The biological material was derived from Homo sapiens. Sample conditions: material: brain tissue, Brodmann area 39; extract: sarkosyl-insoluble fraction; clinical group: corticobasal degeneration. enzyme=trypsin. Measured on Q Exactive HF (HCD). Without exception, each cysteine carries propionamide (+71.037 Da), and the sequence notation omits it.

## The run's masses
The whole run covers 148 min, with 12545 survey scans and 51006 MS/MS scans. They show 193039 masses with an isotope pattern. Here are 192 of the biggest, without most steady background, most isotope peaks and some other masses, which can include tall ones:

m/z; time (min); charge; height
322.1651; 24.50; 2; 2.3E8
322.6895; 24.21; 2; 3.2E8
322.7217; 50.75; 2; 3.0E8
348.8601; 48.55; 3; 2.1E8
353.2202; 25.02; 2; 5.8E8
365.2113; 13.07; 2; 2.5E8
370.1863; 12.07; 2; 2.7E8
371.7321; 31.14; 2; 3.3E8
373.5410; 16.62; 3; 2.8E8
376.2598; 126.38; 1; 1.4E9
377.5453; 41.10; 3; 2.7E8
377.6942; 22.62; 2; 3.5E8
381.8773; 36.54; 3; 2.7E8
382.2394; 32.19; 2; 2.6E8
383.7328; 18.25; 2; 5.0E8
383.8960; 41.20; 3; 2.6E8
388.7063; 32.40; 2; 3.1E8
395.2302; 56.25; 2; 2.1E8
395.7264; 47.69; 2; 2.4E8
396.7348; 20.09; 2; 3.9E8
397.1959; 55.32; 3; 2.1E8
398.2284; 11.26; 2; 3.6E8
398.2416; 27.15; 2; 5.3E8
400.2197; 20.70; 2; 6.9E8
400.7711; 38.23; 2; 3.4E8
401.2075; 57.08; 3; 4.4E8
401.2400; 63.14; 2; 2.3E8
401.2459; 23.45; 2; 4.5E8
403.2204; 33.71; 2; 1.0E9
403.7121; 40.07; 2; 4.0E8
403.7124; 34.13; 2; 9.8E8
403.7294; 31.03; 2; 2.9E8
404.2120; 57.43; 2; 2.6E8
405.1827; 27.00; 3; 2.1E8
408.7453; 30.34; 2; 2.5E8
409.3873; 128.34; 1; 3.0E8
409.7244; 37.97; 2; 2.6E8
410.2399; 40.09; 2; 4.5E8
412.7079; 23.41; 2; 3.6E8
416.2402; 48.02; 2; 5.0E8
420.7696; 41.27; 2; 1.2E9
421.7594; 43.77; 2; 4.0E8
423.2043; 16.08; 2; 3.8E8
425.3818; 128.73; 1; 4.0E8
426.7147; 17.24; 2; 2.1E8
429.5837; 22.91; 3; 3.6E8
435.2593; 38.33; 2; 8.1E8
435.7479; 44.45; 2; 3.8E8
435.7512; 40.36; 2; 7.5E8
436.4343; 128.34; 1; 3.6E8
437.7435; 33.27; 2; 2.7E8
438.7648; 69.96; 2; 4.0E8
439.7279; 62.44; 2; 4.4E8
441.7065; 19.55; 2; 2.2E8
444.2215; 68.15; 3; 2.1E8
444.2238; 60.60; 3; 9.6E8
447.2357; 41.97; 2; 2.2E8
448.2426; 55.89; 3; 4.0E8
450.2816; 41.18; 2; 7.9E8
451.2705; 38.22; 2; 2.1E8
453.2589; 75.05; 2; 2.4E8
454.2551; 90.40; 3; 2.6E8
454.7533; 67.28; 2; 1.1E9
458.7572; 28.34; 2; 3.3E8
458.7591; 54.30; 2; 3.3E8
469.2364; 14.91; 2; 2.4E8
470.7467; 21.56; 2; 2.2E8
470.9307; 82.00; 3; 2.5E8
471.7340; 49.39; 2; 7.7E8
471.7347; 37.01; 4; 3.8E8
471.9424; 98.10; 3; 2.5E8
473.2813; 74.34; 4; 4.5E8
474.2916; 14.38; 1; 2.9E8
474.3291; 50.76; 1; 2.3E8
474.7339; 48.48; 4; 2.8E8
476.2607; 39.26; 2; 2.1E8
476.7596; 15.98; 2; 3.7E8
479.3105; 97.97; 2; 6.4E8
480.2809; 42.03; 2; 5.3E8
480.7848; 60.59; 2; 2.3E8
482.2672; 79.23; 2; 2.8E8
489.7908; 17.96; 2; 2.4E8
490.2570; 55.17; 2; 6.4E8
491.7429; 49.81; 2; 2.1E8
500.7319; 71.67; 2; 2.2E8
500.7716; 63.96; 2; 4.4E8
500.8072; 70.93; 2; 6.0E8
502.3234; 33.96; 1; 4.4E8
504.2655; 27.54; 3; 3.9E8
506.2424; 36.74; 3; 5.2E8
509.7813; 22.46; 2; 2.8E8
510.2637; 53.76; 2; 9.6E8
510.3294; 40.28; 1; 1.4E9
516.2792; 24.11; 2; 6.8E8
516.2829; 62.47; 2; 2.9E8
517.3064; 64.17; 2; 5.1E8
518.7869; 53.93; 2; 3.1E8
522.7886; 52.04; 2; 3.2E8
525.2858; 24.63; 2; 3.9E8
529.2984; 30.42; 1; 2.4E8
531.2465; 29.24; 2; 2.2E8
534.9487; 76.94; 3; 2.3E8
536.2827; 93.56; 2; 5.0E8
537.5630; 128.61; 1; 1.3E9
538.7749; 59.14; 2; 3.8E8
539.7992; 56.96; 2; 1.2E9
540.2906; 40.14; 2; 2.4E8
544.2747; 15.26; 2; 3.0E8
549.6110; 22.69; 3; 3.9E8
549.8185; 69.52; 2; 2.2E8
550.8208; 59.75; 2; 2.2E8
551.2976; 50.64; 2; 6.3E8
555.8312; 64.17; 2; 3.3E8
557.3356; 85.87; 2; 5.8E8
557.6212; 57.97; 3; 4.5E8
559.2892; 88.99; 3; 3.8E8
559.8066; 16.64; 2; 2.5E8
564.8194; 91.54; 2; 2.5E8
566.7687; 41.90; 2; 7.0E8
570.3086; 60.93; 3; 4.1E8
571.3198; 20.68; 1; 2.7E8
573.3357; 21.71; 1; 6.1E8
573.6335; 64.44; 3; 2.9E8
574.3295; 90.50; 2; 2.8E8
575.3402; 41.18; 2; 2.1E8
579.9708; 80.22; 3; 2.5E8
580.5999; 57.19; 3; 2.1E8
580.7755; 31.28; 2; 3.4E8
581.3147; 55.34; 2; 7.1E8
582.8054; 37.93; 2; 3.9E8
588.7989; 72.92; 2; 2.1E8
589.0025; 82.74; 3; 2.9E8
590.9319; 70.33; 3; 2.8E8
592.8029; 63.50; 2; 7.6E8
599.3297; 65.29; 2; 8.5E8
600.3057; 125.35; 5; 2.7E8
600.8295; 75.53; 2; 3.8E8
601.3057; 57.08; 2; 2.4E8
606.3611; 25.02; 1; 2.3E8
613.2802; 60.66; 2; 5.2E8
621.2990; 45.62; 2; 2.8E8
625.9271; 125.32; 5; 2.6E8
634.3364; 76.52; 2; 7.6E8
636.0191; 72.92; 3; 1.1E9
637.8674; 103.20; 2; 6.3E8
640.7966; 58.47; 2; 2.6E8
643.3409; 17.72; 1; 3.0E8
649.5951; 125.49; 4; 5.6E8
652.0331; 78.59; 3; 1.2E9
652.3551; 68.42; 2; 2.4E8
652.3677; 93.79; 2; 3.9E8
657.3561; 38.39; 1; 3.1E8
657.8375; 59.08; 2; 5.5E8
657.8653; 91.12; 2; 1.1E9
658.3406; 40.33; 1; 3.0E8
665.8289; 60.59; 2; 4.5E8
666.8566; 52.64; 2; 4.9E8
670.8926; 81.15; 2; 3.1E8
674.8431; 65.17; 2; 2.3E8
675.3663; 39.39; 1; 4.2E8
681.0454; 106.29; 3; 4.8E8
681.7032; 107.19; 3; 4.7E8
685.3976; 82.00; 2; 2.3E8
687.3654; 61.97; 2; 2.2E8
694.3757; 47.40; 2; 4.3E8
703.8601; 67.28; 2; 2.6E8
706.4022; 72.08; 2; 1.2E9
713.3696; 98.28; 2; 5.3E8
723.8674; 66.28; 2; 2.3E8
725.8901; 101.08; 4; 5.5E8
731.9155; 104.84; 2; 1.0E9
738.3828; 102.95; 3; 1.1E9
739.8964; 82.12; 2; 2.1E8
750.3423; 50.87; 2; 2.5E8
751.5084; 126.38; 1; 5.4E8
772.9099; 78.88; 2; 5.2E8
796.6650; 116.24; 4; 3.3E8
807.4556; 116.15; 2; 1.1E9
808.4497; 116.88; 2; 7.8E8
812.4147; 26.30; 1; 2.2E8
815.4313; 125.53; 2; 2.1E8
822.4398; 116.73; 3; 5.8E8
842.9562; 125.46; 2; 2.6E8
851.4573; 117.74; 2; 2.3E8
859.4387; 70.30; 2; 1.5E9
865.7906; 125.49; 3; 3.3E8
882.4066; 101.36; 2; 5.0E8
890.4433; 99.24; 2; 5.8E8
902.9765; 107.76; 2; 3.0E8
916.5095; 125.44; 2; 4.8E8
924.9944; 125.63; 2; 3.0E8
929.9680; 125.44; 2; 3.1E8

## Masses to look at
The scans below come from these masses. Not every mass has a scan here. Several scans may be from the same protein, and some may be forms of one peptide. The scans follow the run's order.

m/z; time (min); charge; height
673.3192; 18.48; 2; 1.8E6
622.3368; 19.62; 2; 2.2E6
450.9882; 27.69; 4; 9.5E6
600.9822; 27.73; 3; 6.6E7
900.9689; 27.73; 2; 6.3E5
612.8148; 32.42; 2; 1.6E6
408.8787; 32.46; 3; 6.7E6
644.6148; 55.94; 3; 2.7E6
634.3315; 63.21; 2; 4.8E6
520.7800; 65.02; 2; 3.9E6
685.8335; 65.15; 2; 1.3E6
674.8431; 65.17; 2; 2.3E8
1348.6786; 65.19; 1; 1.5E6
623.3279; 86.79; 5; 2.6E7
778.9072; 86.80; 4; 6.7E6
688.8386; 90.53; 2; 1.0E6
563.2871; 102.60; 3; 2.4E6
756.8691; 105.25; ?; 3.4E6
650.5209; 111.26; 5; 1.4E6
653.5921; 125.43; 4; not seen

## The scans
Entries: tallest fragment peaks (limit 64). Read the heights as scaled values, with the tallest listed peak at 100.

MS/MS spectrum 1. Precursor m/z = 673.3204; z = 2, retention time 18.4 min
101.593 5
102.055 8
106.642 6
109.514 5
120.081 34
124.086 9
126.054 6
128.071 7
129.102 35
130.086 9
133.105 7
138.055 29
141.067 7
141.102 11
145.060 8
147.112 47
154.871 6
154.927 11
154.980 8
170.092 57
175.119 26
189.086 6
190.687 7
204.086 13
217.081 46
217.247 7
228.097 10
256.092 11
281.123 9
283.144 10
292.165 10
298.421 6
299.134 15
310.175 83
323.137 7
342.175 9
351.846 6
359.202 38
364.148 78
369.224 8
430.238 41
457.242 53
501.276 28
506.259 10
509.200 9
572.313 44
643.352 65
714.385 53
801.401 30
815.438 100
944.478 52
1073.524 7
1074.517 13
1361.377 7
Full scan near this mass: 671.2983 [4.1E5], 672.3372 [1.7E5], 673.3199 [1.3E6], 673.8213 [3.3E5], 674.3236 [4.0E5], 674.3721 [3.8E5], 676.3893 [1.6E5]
Best hit: GAGSEETAAAAAPSR
Reliability: firm
Labelled peaks: 815.44 [y(9)], 643.35 [y(7)], 714.39 [y(8)], 944.48 [y(10)], 572.31 [y(6)], 430.24 [y(4)], 359.20 [y(3)], 501.28 [y(5)], 175.12 [y(1)], 342.18 [y(3)-NH3], 102.06 [Imm-E], 1073.52 [y(11)]

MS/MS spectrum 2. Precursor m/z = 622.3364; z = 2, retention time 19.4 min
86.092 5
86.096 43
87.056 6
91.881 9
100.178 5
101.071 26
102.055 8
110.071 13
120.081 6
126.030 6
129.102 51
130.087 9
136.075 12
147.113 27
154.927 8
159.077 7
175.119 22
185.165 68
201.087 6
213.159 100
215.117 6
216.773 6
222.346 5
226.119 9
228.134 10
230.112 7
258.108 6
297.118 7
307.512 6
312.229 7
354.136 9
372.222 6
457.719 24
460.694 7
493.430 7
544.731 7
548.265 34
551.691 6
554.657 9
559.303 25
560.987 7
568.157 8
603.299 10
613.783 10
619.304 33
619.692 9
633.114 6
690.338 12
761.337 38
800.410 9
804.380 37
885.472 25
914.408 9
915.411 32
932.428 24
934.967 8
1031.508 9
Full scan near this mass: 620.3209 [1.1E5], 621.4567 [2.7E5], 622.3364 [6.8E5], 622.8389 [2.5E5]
Best hit: VLVQNAAGSQEK
Reliability: firm
Labelled peaks: 213.16 [b(2)], 185.17 [a(2)], 129.10 [y(1)-H2O], 86.10 [Imm-L/I], 804.38 [y(8)], 548.27 [y(5)], 619.30 [y(6)], 915.41 [y(9)-NH3], 147.11 [y(1)], 101.07 [Imm-Q], 932.43 [y(9)], 457.72 [y(9)-H2O++], 690.34 [y(7)], 228.13 [int(VQ)], 1031.51 [y(10)], 130.09 [y(1)-NH3], 102.06 [Imm-E], 312.23 [b(3)], 230.11 [int(QE-CO)], 87.06 [Imm-N], 258.11 [int(QE)]

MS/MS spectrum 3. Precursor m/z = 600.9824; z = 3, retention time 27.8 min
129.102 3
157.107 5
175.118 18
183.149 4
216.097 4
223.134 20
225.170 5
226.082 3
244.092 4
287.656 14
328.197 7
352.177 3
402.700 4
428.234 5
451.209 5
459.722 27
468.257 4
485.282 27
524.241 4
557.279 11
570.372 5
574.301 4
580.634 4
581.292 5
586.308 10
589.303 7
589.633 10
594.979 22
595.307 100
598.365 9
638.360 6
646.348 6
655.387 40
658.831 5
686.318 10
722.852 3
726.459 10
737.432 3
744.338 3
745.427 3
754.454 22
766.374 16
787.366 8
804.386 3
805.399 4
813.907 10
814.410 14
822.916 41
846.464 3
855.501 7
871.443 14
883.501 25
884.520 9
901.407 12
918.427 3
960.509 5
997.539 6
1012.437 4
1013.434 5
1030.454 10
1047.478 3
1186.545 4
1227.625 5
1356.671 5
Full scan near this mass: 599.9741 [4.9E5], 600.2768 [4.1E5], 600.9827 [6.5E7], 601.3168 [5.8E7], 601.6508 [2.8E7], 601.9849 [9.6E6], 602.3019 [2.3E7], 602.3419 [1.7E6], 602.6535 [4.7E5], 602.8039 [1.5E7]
Best hit: RLSQIGVENTEENRR
Reliability: firm
Labelled peaks: 595.31 [precursor-NH3+++], 822.92 [y(14)++], 655.39 [b(6)], 459.72 [y(7)++], 485.28 [b(4)], 883.50 [b(8)], 594.98 [precursor-H2O+++], 754.45 [b(7)], 223.13 [y(3)++], 175.12 [y(1)], 766.37 [y(13)++], 287.66 [y(4)++], 814.41 [y(14)-NH3++], 901.41 [y(7)-NH3], 557.28 [y(4)-NH3], 686.32 [y(5)-NH3], 726.46 [a(7)], 813.91 [b(14)++], 1030.45 [y(8)-NH3], 598.37 [b(5)], 787.37 [y(6)-NH3], 328.20 [b(6)++], 855.50 [a(8)], 997.54 [b(9)], 638.36 [b(6)-NH3], 428.23 [y(3)-NH3], 570.37 [a(5)], 1356.67 [b(12)], 157.11 [y(1)-H2O], 1227.63 [b(11)], 451.21 [y(7)-NH3++], 658.83 [y(11)++], 216.10 [int(SQ)], 574.30 [y(4)], 244.09 [int(EN)], 468.26 [b(4)-NH3], 1186.55 [y(10)-NH3], 402.70 [y(6)++], 524.24 [y(8)++], 805.40 [b(14)-NH3++], 722.85 [y(12)++], 737.43 [b(7)-NH3], 1047.48 [y(8)], 352.18 [y(5)++], 804.39 [y(6)], 226.08 [int(EN-H2O)]

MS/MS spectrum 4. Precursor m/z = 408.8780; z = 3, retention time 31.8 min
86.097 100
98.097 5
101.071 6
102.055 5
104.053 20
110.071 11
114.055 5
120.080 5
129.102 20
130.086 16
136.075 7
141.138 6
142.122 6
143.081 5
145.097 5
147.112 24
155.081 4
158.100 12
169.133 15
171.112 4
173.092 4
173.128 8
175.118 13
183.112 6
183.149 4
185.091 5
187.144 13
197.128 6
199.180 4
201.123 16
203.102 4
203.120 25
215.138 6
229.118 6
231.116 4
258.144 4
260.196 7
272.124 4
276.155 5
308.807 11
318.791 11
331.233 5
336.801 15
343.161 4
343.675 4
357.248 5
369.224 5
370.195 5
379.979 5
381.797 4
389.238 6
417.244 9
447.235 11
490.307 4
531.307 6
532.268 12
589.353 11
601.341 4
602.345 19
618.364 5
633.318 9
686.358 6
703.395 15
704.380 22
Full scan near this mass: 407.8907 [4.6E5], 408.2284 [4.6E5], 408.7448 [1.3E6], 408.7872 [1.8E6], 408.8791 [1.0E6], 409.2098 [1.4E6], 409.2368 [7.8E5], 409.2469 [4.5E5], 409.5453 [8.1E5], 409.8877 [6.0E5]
Best hit: MVTPGHACPIK
Reliability: good
Labelled peaks: 86.10 [Imm-L/I], 203.12 [a(2)], 147.11 [y(1)], 129.10 [y(1)-H2O], 104.05 [Imm-M], 130.09 [y(1)-NH3], 110.07 [Imm-H], 447.24 [y(8)++], 260.20 [y(2)], 370.20 [y(6)++], 357.25 [y(3)], 231.12 [b(2)]

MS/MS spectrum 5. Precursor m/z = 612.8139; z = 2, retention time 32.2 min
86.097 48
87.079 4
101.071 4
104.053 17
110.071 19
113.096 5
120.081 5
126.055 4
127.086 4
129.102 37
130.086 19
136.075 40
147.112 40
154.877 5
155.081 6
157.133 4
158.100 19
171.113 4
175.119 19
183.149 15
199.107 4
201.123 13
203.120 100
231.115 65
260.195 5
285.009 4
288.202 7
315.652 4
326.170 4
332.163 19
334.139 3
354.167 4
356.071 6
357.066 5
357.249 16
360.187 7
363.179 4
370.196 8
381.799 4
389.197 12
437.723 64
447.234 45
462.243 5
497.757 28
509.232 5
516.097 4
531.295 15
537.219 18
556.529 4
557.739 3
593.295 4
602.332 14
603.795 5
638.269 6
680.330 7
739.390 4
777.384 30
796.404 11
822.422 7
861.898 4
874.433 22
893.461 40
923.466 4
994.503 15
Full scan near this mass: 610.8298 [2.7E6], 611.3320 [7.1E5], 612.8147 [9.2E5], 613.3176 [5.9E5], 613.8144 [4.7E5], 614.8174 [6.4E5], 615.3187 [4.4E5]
The same neutral mass as scan 4, in a different charge state and at about the same time. Recurring here: scan 4's b(2), y(1), y(2), y(3), y(6)++ and y(8)++.
Best hit: MVTPGHACPIK
Reliability: firm
Labelled peaks: 203.12 [a(2)], 231.12 [b(2)], 86.10 [Imm-L/I], 447.23 [y(8)++], 893.46 [y(8)], 147.11 [y(1)], 129.10 [y(1)-H2O], 497.76 [y(9)++], 130.09 [y(1)-NH3], 332.16 [b(3)], 110.07 [Imm-H], 537.22 [int(PGHAC)], 104.05 [Imm-M], 357.25 [y(3)], 531.30 [y(4)], 994.50 [y(9)], 602.33 [y(5)], 201.12 [int(VT)], 796.40 [y(7)], 370.20 [y(6)++], 155.08 [int(PG)], 260.20 [y(2)], 363.18 [int(PGHA)], 739.39 [y(6)], 199.11 [int(TP)], 171.11 [int(TP-CO)], 127.09 [int(PG-CO)]

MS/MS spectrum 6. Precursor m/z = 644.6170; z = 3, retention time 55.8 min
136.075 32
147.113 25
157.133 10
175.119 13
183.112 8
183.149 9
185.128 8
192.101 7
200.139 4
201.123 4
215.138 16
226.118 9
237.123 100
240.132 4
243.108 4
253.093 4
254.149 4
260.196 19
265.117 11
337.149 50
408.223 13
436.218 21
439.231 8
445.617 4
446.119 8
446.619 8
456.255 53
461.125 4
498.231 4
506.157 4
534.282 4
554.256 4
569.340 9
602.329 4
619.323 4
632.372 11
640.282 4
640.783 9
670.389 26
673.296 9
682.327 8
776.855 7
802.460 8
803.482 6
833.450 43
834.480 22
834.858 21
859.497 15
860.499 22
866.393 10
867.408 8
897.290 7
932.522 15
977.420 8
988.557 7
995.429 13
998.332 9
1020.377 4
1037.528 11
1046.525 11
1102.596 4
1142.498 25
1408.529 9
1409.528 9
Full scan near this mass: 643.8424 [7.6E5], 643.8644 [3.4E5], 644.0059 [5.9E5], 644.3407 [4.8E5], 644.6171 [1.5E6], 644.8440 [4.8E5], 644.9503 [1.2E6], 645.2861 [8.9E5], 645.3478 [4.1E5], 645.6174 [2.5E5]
Best hit: TYDATTHFETTCDDIK
Reliability: firm
Labelled peaks: 237.12 [a(2)], 136.08 [Imm-Y], 147.11 [y(1)], 1142.50 [y(9)], 260.20 [y(2)], 995.43 [y(8)], 265.12 [b(2)], 866.39 [y(7)], 977.42 [y(8)-H2O], 640.28 [y(10)++]
Likely also present: EPQVYTLPPSR (2+, m/z 643.84): 175.12 [y(1)], 456.26 [y(4)], 569.34 [y(5)], 670.39 [y(6)], 833.45 [y(7)], 932.52 [y(8)]

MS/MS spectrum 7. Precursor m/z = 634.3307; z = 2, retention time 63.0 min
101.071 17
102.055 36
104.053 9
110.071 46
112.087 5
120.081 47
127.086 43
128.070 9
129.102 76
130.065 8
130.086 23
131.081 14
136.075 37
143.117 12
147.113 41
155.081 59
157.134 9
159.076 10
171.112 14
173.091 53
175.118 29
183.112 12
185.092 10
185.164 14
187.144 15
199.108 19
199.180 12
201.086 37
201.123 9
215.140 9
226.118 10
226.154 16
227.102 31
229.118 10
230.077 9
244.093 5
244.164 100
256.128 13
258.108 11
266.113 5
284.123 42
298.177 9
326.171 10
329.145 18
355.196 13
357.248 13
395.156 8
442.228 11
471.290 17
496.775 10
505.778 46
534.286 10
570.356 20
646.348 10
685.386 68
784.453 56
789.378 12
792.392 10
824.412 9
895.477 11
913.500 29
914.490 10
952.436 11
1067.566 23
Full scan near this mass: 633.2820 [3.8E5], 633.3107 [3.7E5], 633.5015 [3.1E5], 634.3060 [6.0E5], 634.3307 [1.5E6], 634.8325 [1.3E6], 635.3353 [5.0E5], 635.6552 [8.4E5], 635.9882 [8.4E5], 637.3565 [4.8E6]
Best hit: AEGPEVDVNLPK
Reliability: firm
Labelled peaks: 244.16 [y(2)], 129.10 [y(1)-H2O], 685.39 [y(6)], 155.08 [int(GP)], 784.45 [y(7)], 173.09 [a(2)], 505.78 [y(9)++], 127.09 [int(GP-CO)], 284.12 [int(EGP)], 147.11 [y(1)], 201.09 [b(2)], 102.06 [Imm-E], 227.10 [int(PE)], 913.50 [y(8)], 1067.57 [y(10)], 130.09 [y(1)-NH3], 570.36 [y(5)], 199.11 [int(PE-CO)], 329.15 [int(DVN)], 471.29 [y(4)], 226.15 [y(2)-H2O], 357.25 [y(3)], 442.23 [int(DVNL)], 895.48 [y(8)-H2O], 258.11 [b(3)], 496.78 [y(9)-H2O++], 326.17 [int(PEV)], 229.12 [int(EV)], 534.29 [y(10)++], 201.12 [int(EV-CO)], 266.11 [int(EGP-H2O)]

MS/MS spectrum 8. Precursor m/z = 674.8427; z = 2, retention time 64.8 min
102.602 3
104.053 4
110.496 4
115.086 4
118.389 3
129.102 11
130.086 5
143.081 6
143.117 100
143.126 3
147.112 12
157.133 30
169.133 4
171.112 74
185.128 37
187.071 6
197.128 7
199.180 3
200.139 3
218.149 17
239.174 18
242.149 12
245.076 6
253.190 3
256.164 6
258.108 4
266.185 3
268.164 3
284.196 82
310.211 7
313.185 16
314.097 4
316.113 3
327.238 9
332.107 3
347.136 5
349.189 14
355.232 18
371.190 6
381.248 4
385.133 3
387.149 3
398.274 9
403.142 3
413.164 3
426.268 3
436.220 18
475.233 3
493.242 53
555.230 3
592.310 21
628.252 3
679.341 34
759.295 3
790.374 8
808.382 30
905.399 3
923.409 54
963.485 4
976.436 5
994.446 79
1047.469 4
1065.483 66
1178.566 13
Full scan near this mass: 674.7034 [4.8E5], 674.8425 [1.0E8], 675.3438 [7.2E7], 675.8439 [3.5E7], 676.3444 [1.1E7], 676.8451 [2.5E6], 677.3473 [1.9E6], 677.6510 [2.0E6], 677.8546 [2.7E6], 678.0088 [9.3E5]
Best hit: GILAADESVGSMAK
Reliability: firm
Labelled peaks: 143.12 [a(2)], 284.20 [b(3)], 994.45 [y(10)], 171.11 [b(2)], 1065.48 [y(11)], 923.41 [y(9)], 493.24 [y(5)], 185.13 [int(LA)], 679.34 [y(7)], 157.13 [int(LA-CO)], 808.38 [y(8)], 592.31 [y(6)], 355.23 [b(4)], 436.22 [y(4)], 218.15 [y(2)], 349.19 [y(3)], 1178.57 [y(12)], 147.11 [y(1)], 129.10 [y(1)-H2O], 398.27 [a(5)], 327.24 [a(4)], 790.37 [y(8)-H2O], 371.19 [int(LAAD)], 245.08 [int(DE)], 256.16 [int(LAA)], 143.08 [int(AA)], 187.07 [int(AD)], 347.14 [int(GSMA)], 976.44 [y(10)-H2O], 130.09 [y(1)-NH3], 115.09 [int(AA-CO)], 258.11 [int(AAD)], 1047.47 [y(11)-H2O], 314.10 [int(DES-H2O)], 104.05 [Imm-M], 332.11 [int(DES)], 426.27 [b(5)], 316.11 [int(ADE)], 475.23 [y(5)-H2O], 266.19 [b(3)-H2O], 200.14 [y(2)-H2O], 905.40 [y(9)-H2O], 387.15 [int(AADE)], 403.14 [int(ADES)]

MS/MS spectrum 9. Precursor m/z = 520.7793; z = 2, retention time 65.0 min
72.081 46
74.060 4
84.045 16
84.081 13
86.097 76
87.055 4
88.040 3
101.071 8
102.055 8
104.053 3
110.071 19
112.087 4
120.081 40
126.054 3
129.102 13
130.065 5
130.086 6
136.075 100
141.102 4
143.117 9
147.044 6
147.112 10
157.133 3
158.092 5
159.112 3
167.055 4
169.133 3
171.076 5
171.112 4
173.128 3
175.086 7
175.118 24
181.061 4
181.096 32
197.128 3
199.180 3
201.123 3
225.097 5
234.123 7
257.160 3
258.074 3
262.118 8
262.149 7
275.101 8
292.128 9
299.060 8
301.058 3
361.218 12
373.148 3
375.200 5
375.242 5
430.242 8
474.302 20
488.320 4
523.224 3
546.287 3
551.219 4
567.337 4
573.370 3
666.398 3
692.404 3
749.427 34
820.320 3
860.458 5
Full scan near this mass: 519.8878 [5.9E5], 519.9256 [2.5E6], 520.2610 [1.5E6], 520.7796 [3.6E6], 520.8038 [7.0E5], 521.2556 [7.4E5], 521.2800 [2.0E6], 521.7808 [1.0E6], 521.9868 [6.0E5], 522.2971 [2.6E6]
Best hit: YQGGFLISR
Reliability: firm
Labelled peaks: 136.08 [Imm-Y], 86.10 [Imm-L/I], 120.08 [Imm-F], 749.43 [y(7)], 175.12 [y(1)], 84.05 [Imm-Q-NH3], 292.13 [b(2)], 101.07 [Imm-Q], 430.24 [y(8)-H2O++], 262.12 [int(GGF)], 275.10 [b(2)-NH3], 262.15 [y(2)], 375.20 [int(GGFL)], 860.46 [y(8)-NH3], 158.09 [y(1)-NH3], 488.32 [y(4)], 112.09 [Imm-R-NH3], 692.40 [y(6)], 173.13 [int(IS-CO)], 201.12 [int(IS)]

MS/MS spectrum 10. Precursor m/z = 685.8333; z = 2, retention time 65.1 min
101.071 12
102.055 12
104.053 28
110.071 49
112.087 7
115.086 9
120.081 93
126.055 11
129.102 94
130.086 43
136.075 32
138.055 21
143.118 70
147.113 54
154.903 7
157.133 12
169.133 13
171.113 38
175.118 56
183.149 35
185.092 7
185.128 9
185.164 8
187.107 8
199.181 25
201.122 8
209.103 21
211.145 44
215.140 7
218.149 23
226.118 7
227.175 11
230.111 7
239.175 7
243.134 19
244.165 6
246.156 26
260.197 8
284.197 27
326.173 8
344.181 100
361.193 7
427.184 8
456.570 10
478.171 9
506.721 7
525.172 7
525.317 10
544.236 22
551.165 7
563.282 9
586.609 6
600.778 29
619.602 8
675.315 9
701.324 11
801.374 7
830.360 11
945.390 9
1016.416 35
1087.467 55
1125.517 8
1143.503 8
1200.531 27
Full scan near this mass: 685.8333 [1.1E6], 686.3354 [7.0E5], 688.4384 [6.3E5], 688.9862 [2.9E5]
Against scan 8, the neutral mass is about 21.98 Da heavier. Shared peaks include scan 8's b(2), b(3), y(1) and y(2). Moved by the same mass: that scan's y(8) to 830.36, y(9) to 945.39, y(10) to 1016.42, y(11) to 1087.47, y(12) to 1200.53.
Best hit: GILAADESVGSMAK plus a sodium ion in place of a proton (+21.982 Da), site not determined
Reliability: good
Labelled peaks: 129.10 [y(1)-H2O], 143.12 [a(2)], 1087.47 [y(11)], 147.11 [y(1)], 130.09 [y(1)-NH3], 171.11 [b(2)], 1016.42 [y(10)], 600.78 [y(12)++], 104.05 [Imm-M], 1200.53 [y(12)], 284.20 [b(3)], 218.15 [y(2)], 544.24 [y(11)++], 830.36 [y(8)], 945.39 [y(9)], 201.12 [y(2)-NH3]

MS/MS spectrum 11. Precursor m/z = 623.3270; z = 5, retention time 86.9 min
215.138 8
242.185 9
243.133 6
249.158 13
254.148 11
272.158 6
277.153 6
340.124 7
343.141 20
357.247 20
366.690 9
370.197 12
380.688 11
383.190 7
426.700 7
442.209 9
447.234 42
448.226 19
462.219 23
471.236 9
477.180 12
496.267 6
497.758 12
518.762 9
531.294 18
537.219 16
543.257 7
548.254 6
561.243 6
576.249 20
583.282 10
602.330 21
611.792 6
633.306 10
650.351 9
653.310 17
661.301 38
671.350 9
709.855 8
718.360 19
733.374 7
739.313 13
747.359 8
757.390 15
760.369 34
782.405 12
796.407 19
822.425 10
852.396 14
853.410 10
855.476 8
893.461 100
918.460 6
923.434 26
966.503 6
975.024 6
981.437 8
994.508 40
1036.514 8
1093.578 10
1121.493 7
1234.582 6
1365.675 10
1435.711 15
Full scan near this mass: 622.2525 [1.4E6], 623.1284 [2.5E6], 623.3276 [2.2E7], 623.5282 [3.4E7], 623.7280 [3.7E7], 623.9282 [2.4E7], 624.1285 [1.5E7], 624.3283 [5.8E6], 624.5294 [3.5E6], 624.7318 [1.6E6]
Against scan 5, the neutral mass is about 1887.99 Da heavier. The peaks in common include that scan's y(4), y(5), y(6)++, y(7), y(8), y(8)++, y(9) and y(9)++.
Best hit: ALSDHHVYLEGTLLKPNMVTPGHACPIK
Reliability: firm
Labelled peaks: 893.46 [y(8)], 447.23 [y(8)++], 994.51 [y(9)], 661.30 [b(6)], 760.37 [b(7)], 923.43 [b(8)], 462.22 [b(8)++], 602.33 [y(5)], 343.14 [int(PNM)], 357.25 [y(3)], 796.41 [y(7)], 718.36 [y(13)++], 531.29 [y(4)], 653.31 [b(12)-H2O++], 537.22 [int(PGHAC)], 1435.71 [y(13)], 249.16 [int(YL-CO)], 782.41 [y(14)++], 477.18 [int(SDHH)], 497.76 [y(9)++], 370.20 [y(6)++], 380.69 [b(7)++], 254.15 [b(3)-H2O], 1093.58 [y(10)], 633.31 [a(6)], 583.28 [b(10)++], 442.21 [int(PNMV)], 518.76 [b(9)++], 471.24 [int(KPNM)], 242.19 [y(2)-H2O], 215.14 [int(TL)], 1036.51 [b(9)], 709.86 [b(13)-H2O++], 543.26 [int(PNMVT)], 340.12 [int(SDH)], 243.13 [int(LE)], 272.16 [b(3)], 277.15 [int(YL)], 611.79 [b(11)++]

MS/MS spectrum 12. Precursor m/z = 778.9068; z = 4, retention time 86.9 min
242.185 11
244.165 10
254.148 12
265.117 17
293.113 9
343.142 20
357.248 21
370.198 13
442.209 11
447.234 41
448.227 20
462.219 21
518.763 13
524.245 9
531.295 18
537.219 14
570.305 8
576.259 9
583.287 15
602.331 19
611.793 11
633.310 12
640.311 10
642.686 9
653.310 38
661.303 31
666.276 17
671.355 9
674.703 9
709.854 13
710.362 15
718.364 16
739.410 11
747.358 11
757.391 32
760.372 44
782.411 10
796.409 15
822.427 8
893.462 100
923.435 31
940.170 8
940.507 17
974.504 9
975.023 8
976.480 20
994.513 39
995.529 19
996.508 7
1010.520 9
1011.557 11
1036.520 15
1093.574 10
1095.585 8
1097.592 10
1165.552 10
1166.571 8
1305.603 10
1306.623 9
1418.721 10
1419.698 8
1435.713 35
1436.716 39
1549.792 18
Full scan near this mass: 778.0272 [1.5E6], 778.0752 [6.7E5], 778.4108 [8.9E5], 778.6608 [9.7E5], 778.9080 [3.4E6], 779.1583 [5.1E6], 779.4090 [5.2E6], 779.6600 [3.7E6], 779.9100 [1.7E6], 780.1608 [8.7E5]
Same neutral mass as scan 11, in a different charge state and at about the same time. The peaks in common include scan 11's y(7), y(8), y(8)++, y(9), y(10), y(13), y(13)++ and y(14)++.
Best hit: ALSDHHVYLEGTLLKPNMVTPGHACPIK
Reliability: firm
Labelled peaks: 893.46 [y(8)], 760.37 [b(7)], 447.23 [y(8)++], 1436.72 [b(13)], 994.51 [y(9)], 653.31 [b(12)-H2O++], 1435.71 [y(13)], 923.44 [b(8)], 661.30 [b(6)], 462.22 [b(8)++], 357.25 [y(3)], 343.14 [int(PNM)], 602.33 [y(5)], 1549.79 [b(14)], 531.30 [y(4)], 718.36 [y(13)++], 1036.52 [b(9)], 583.29 [b(10)++], 796.41 [y(7)], 710.36 [b(13)-H2O++ iso1], 537.22 [int(PGHAC)], 370.20 [y(6)++], 518.76 [b(9)++], 709.85 [b(13)-H2O++], 254.15 [b(3)-H2O], 633.31 [a(6)], 611.79 [b(11)++], 242.19 [y(2)-H2O], 442.21 [int(PNMV)], 1165.55 [b(10)], 1093.57 [y(10)], 1305.60 [b(12)-H2O], 244.17 [a(3)], 640.31 [int(PNMVTP)], 782.41 [y(14)++], 524.25 [b(5)], 1010.52 [b(18)++], 1095.59 [y(20)++]

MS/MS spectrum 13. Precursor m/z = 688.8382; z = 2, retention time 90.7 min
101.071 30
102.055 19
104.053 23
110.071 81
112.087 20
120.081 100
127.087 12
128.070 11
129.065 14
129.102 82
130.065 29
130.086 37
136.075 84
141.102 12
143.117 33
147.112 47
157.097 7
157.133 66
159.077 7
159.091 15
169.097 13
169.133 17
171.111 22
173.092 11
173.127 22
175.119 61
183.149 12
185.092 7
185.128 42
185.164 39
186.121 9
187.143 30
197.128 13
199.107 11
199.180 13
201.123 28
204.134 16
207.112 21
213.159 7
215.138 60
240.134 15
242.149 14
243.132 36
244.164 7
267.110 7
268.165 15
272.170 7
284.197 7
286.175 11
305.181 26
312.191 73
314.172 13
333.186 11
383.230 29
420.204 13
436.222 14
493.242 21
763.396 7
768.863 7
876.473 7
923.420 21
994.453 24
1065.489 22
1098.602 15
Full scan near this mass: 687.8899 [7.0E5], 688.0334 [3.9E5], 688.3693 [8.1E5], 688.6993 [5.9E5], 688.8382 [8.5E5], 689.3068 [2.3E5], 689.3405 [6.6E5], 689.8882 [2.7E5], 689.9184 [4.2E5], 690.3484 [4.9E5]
Compared with scan 8, this peptide measures about 27.99 Da heavier. Recurring here: that scan's y(1), y(4), y(5), y(9), y(10) and y(11). Moved by the same mass: that scan's b(2) to 199.11, b(3) to 312.19, b(4) to 383.23.
Best hit: [+27.9949]-GILAADESVGSMAK
Reliability: good
Labelled peaks: 129.10 [y(1)-H2O], 312.19 [b(3)], 147.11 [y(1)], 130.09 [y(1)-NH3], 383.23 [b(4)], 201.12 [y(2)-NH3], 994.45 [y(10)], 104.05 [Imm-M], 171.11 [a(2)], 1065.49 [y(11)], 493.24 [y(5)], 923.42 [y(9)], 102.06 [Imm-E], 436.22 [y(4)], 199.11 [b(2)], 284.20 [a(3)]

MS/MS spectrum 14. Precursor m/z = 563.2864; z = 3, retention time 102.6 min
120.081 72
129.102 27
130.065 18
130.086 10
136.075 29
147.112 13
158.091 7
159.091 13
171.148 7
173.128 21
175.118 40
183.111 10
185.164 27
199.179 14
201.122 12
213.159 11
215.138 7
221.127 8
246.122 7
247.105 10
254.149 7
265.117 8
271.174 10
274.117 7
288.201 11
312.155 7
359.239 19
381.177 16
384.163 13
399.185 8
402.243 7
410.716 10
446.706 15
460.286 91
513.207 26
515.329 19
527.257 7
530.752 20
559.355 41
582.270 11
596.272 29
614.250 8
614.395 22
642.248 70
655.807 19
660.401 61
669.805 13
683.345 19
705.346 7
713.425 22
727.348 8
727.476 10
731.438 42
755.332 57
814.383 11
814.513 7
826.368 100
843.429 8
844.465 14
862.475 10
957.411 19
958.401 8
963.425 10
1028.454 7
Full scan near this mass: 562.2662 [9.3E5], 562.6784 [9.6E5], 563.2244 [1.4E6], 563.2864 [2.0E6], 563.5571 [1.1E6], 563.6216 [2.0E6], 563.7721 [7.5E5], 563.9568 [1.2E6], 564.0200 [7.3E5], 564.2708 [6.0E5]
Best hit: YTPEEIAMATVTALR and a sodium ion in place of a proton (+21.982 Da), position not fixed by the fragments
Reliability: good
Labelled peaks: 460.29 [y(4)], 660.40 [y(6)], 731.44 [y(7)], 559.36 [y(5)], 175.12 [y(1)], 136.08 [Imm-Y], 713.43 [y(7)-H2O], 173.13 [int(TV-CO)], 359.24 [y(3)], 844.47 [y(8)-H2O], 201.12 [int(TV)], 288.20 [y(2)], 247.11 [b(2)-H2O], 271.17 [y(2)-NH3], 862.48 [y(8)], 183.11 [int(TV-H2O)], 265.12 [b(2)], 158.09 [y(1)-NH3]

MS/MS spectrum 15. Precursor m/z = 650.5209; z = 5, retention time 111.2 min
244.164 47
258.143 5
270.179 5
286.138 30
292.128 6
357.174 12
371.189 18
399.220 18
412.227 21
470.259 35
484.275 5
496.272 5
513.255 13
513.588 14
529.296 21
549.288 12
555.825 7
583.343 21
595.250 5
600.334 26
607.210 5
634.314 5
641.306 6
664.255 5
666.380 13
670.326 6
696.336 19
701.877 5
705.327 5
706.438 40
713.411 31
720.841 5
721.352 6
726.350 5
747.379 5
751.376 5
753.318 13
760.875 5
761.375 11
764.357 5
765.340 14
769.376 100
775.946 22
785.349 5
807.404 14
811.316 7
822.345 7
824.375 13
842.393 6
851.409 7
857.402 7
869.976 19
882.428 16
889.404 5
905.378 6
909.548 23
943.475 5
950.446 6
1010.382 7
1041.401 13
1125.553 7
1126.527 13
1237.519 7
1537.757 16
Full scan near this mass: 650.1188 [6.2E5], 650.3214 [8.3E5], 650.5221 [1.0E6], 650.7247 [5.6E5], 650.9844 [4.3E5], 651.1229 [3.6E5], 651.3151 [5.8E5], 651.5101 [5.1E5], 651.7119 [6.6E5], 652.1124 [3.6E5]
Best hit: AIVDALPPPCESACTVPTDVDKWFHHQK selected as M+2
Reliability: good
Labelled peaks: 769.38 [y(12)++], 470.26 [b(5)], 286.14 [int(VDA)], 583.34 [b(6)], 412.23 [y(3)], 399.22 [b(4)], 1537.76 [y(12)], 882.43 [y(6)], 513.59 [y(12)+++ iso1], 513.26 [y(12)+++], 549.29 [y(4)], 761.38 [y(12)-NH3++ iso1], 1125.55 [y(8)], 670.33 [y(10)++], 720.84 [y(11)++], 258.14 [y(2)-NH3], 595.25 [int(PPPCE)], 760.88 [y(12)-NH3++]

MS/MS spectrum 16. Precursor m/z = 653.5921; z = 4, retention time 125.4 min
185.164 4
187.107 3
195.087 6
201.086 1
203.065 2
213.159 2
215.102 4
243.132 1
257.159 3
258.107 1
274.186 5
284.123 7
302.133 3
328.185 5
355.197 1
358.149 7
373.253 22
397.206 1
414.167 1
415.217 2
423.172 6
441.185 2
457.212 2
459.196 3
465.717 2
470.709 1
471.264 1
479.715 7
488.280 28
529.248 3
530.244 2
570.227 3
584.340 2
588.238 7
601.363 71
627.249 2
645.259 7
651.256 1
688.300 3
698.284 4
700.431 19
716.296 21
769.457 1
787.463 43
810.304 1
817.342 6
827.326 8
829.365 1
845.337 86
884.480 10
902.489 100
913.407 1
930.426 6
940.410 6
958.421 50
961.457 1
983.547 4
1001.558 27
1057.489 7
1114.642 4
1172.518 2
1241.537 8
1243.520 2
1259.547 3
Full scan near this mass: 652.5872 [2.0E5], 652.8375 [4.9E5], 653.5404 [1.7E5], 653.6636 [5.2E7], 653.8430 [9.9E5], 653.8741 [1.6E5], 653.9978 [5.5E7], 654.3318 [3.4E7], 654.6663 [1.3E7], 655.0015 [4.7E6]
Best hit: no confident match

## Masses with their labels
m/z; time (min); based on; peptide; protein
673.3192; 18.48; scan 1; GAGSEETAAAAAPSR; AP3B2
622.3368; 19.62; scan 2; VLVQNAAGSQEK; TLN1
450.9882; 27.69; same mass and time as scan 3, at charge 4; RLSQIGVENTEENRR; ALDOC
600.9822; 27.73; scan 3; RLSQIGVENTEENRR; ALDOC
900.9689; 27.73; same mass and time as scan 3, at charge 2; RLSQIGVENTEENRR; ALDOC
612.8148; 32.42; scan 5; MVTPGHACPIK; ALDOC
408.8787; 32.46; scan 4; MVTPGHACPIK; ALDOC
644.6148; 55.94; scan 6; TYDATTHFETTCDDIK; GDI2
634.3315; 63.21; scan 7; AEGPEVDVNLPK; AHNAK
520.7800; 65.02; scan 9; YQGGFLISR; NPEPPS
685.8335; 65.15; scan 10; GILAADESVGSMAK with a sodium ion in place of a proton (+21.982 Da); the site is not settled; ALDOC
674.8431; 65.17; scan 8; GILAADESVGSMAK; ALDOC
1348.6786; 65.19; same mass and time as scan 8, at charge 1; GILAADESVGSMAK; ALDOC
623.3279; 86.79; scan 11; ALSDHHVYLEGTLLKPNMVTPGHACPIK; ALDOC
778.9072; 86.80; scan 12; ALSDHHVYLEGTLLKPNMVTPGHACPIK; ALDOC
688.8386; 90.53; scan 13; [+27.9949]-GILAADESVGSMAK; ALDOC
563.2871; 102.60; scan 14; YTPEEIAMATVTALR plus a sodium ion in place of a proton (+21.982 Da), site not determined; ALDOC
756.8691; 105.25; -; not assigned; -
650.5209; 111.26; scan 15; AIVDALPPPCESACTVPTDVDKWFHHQK selected as M+2; PPA1
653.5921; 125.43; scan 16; not assigned; -

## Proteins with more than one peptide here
- Scans 3, 4, 5, 8, 10, 11, 12, 13 and 14: 5 peptides of Fructose-bisphosphate aldolase C (ALDOC, P09972). These scans cover residues 29-57 and 216-258 of its 364 residues.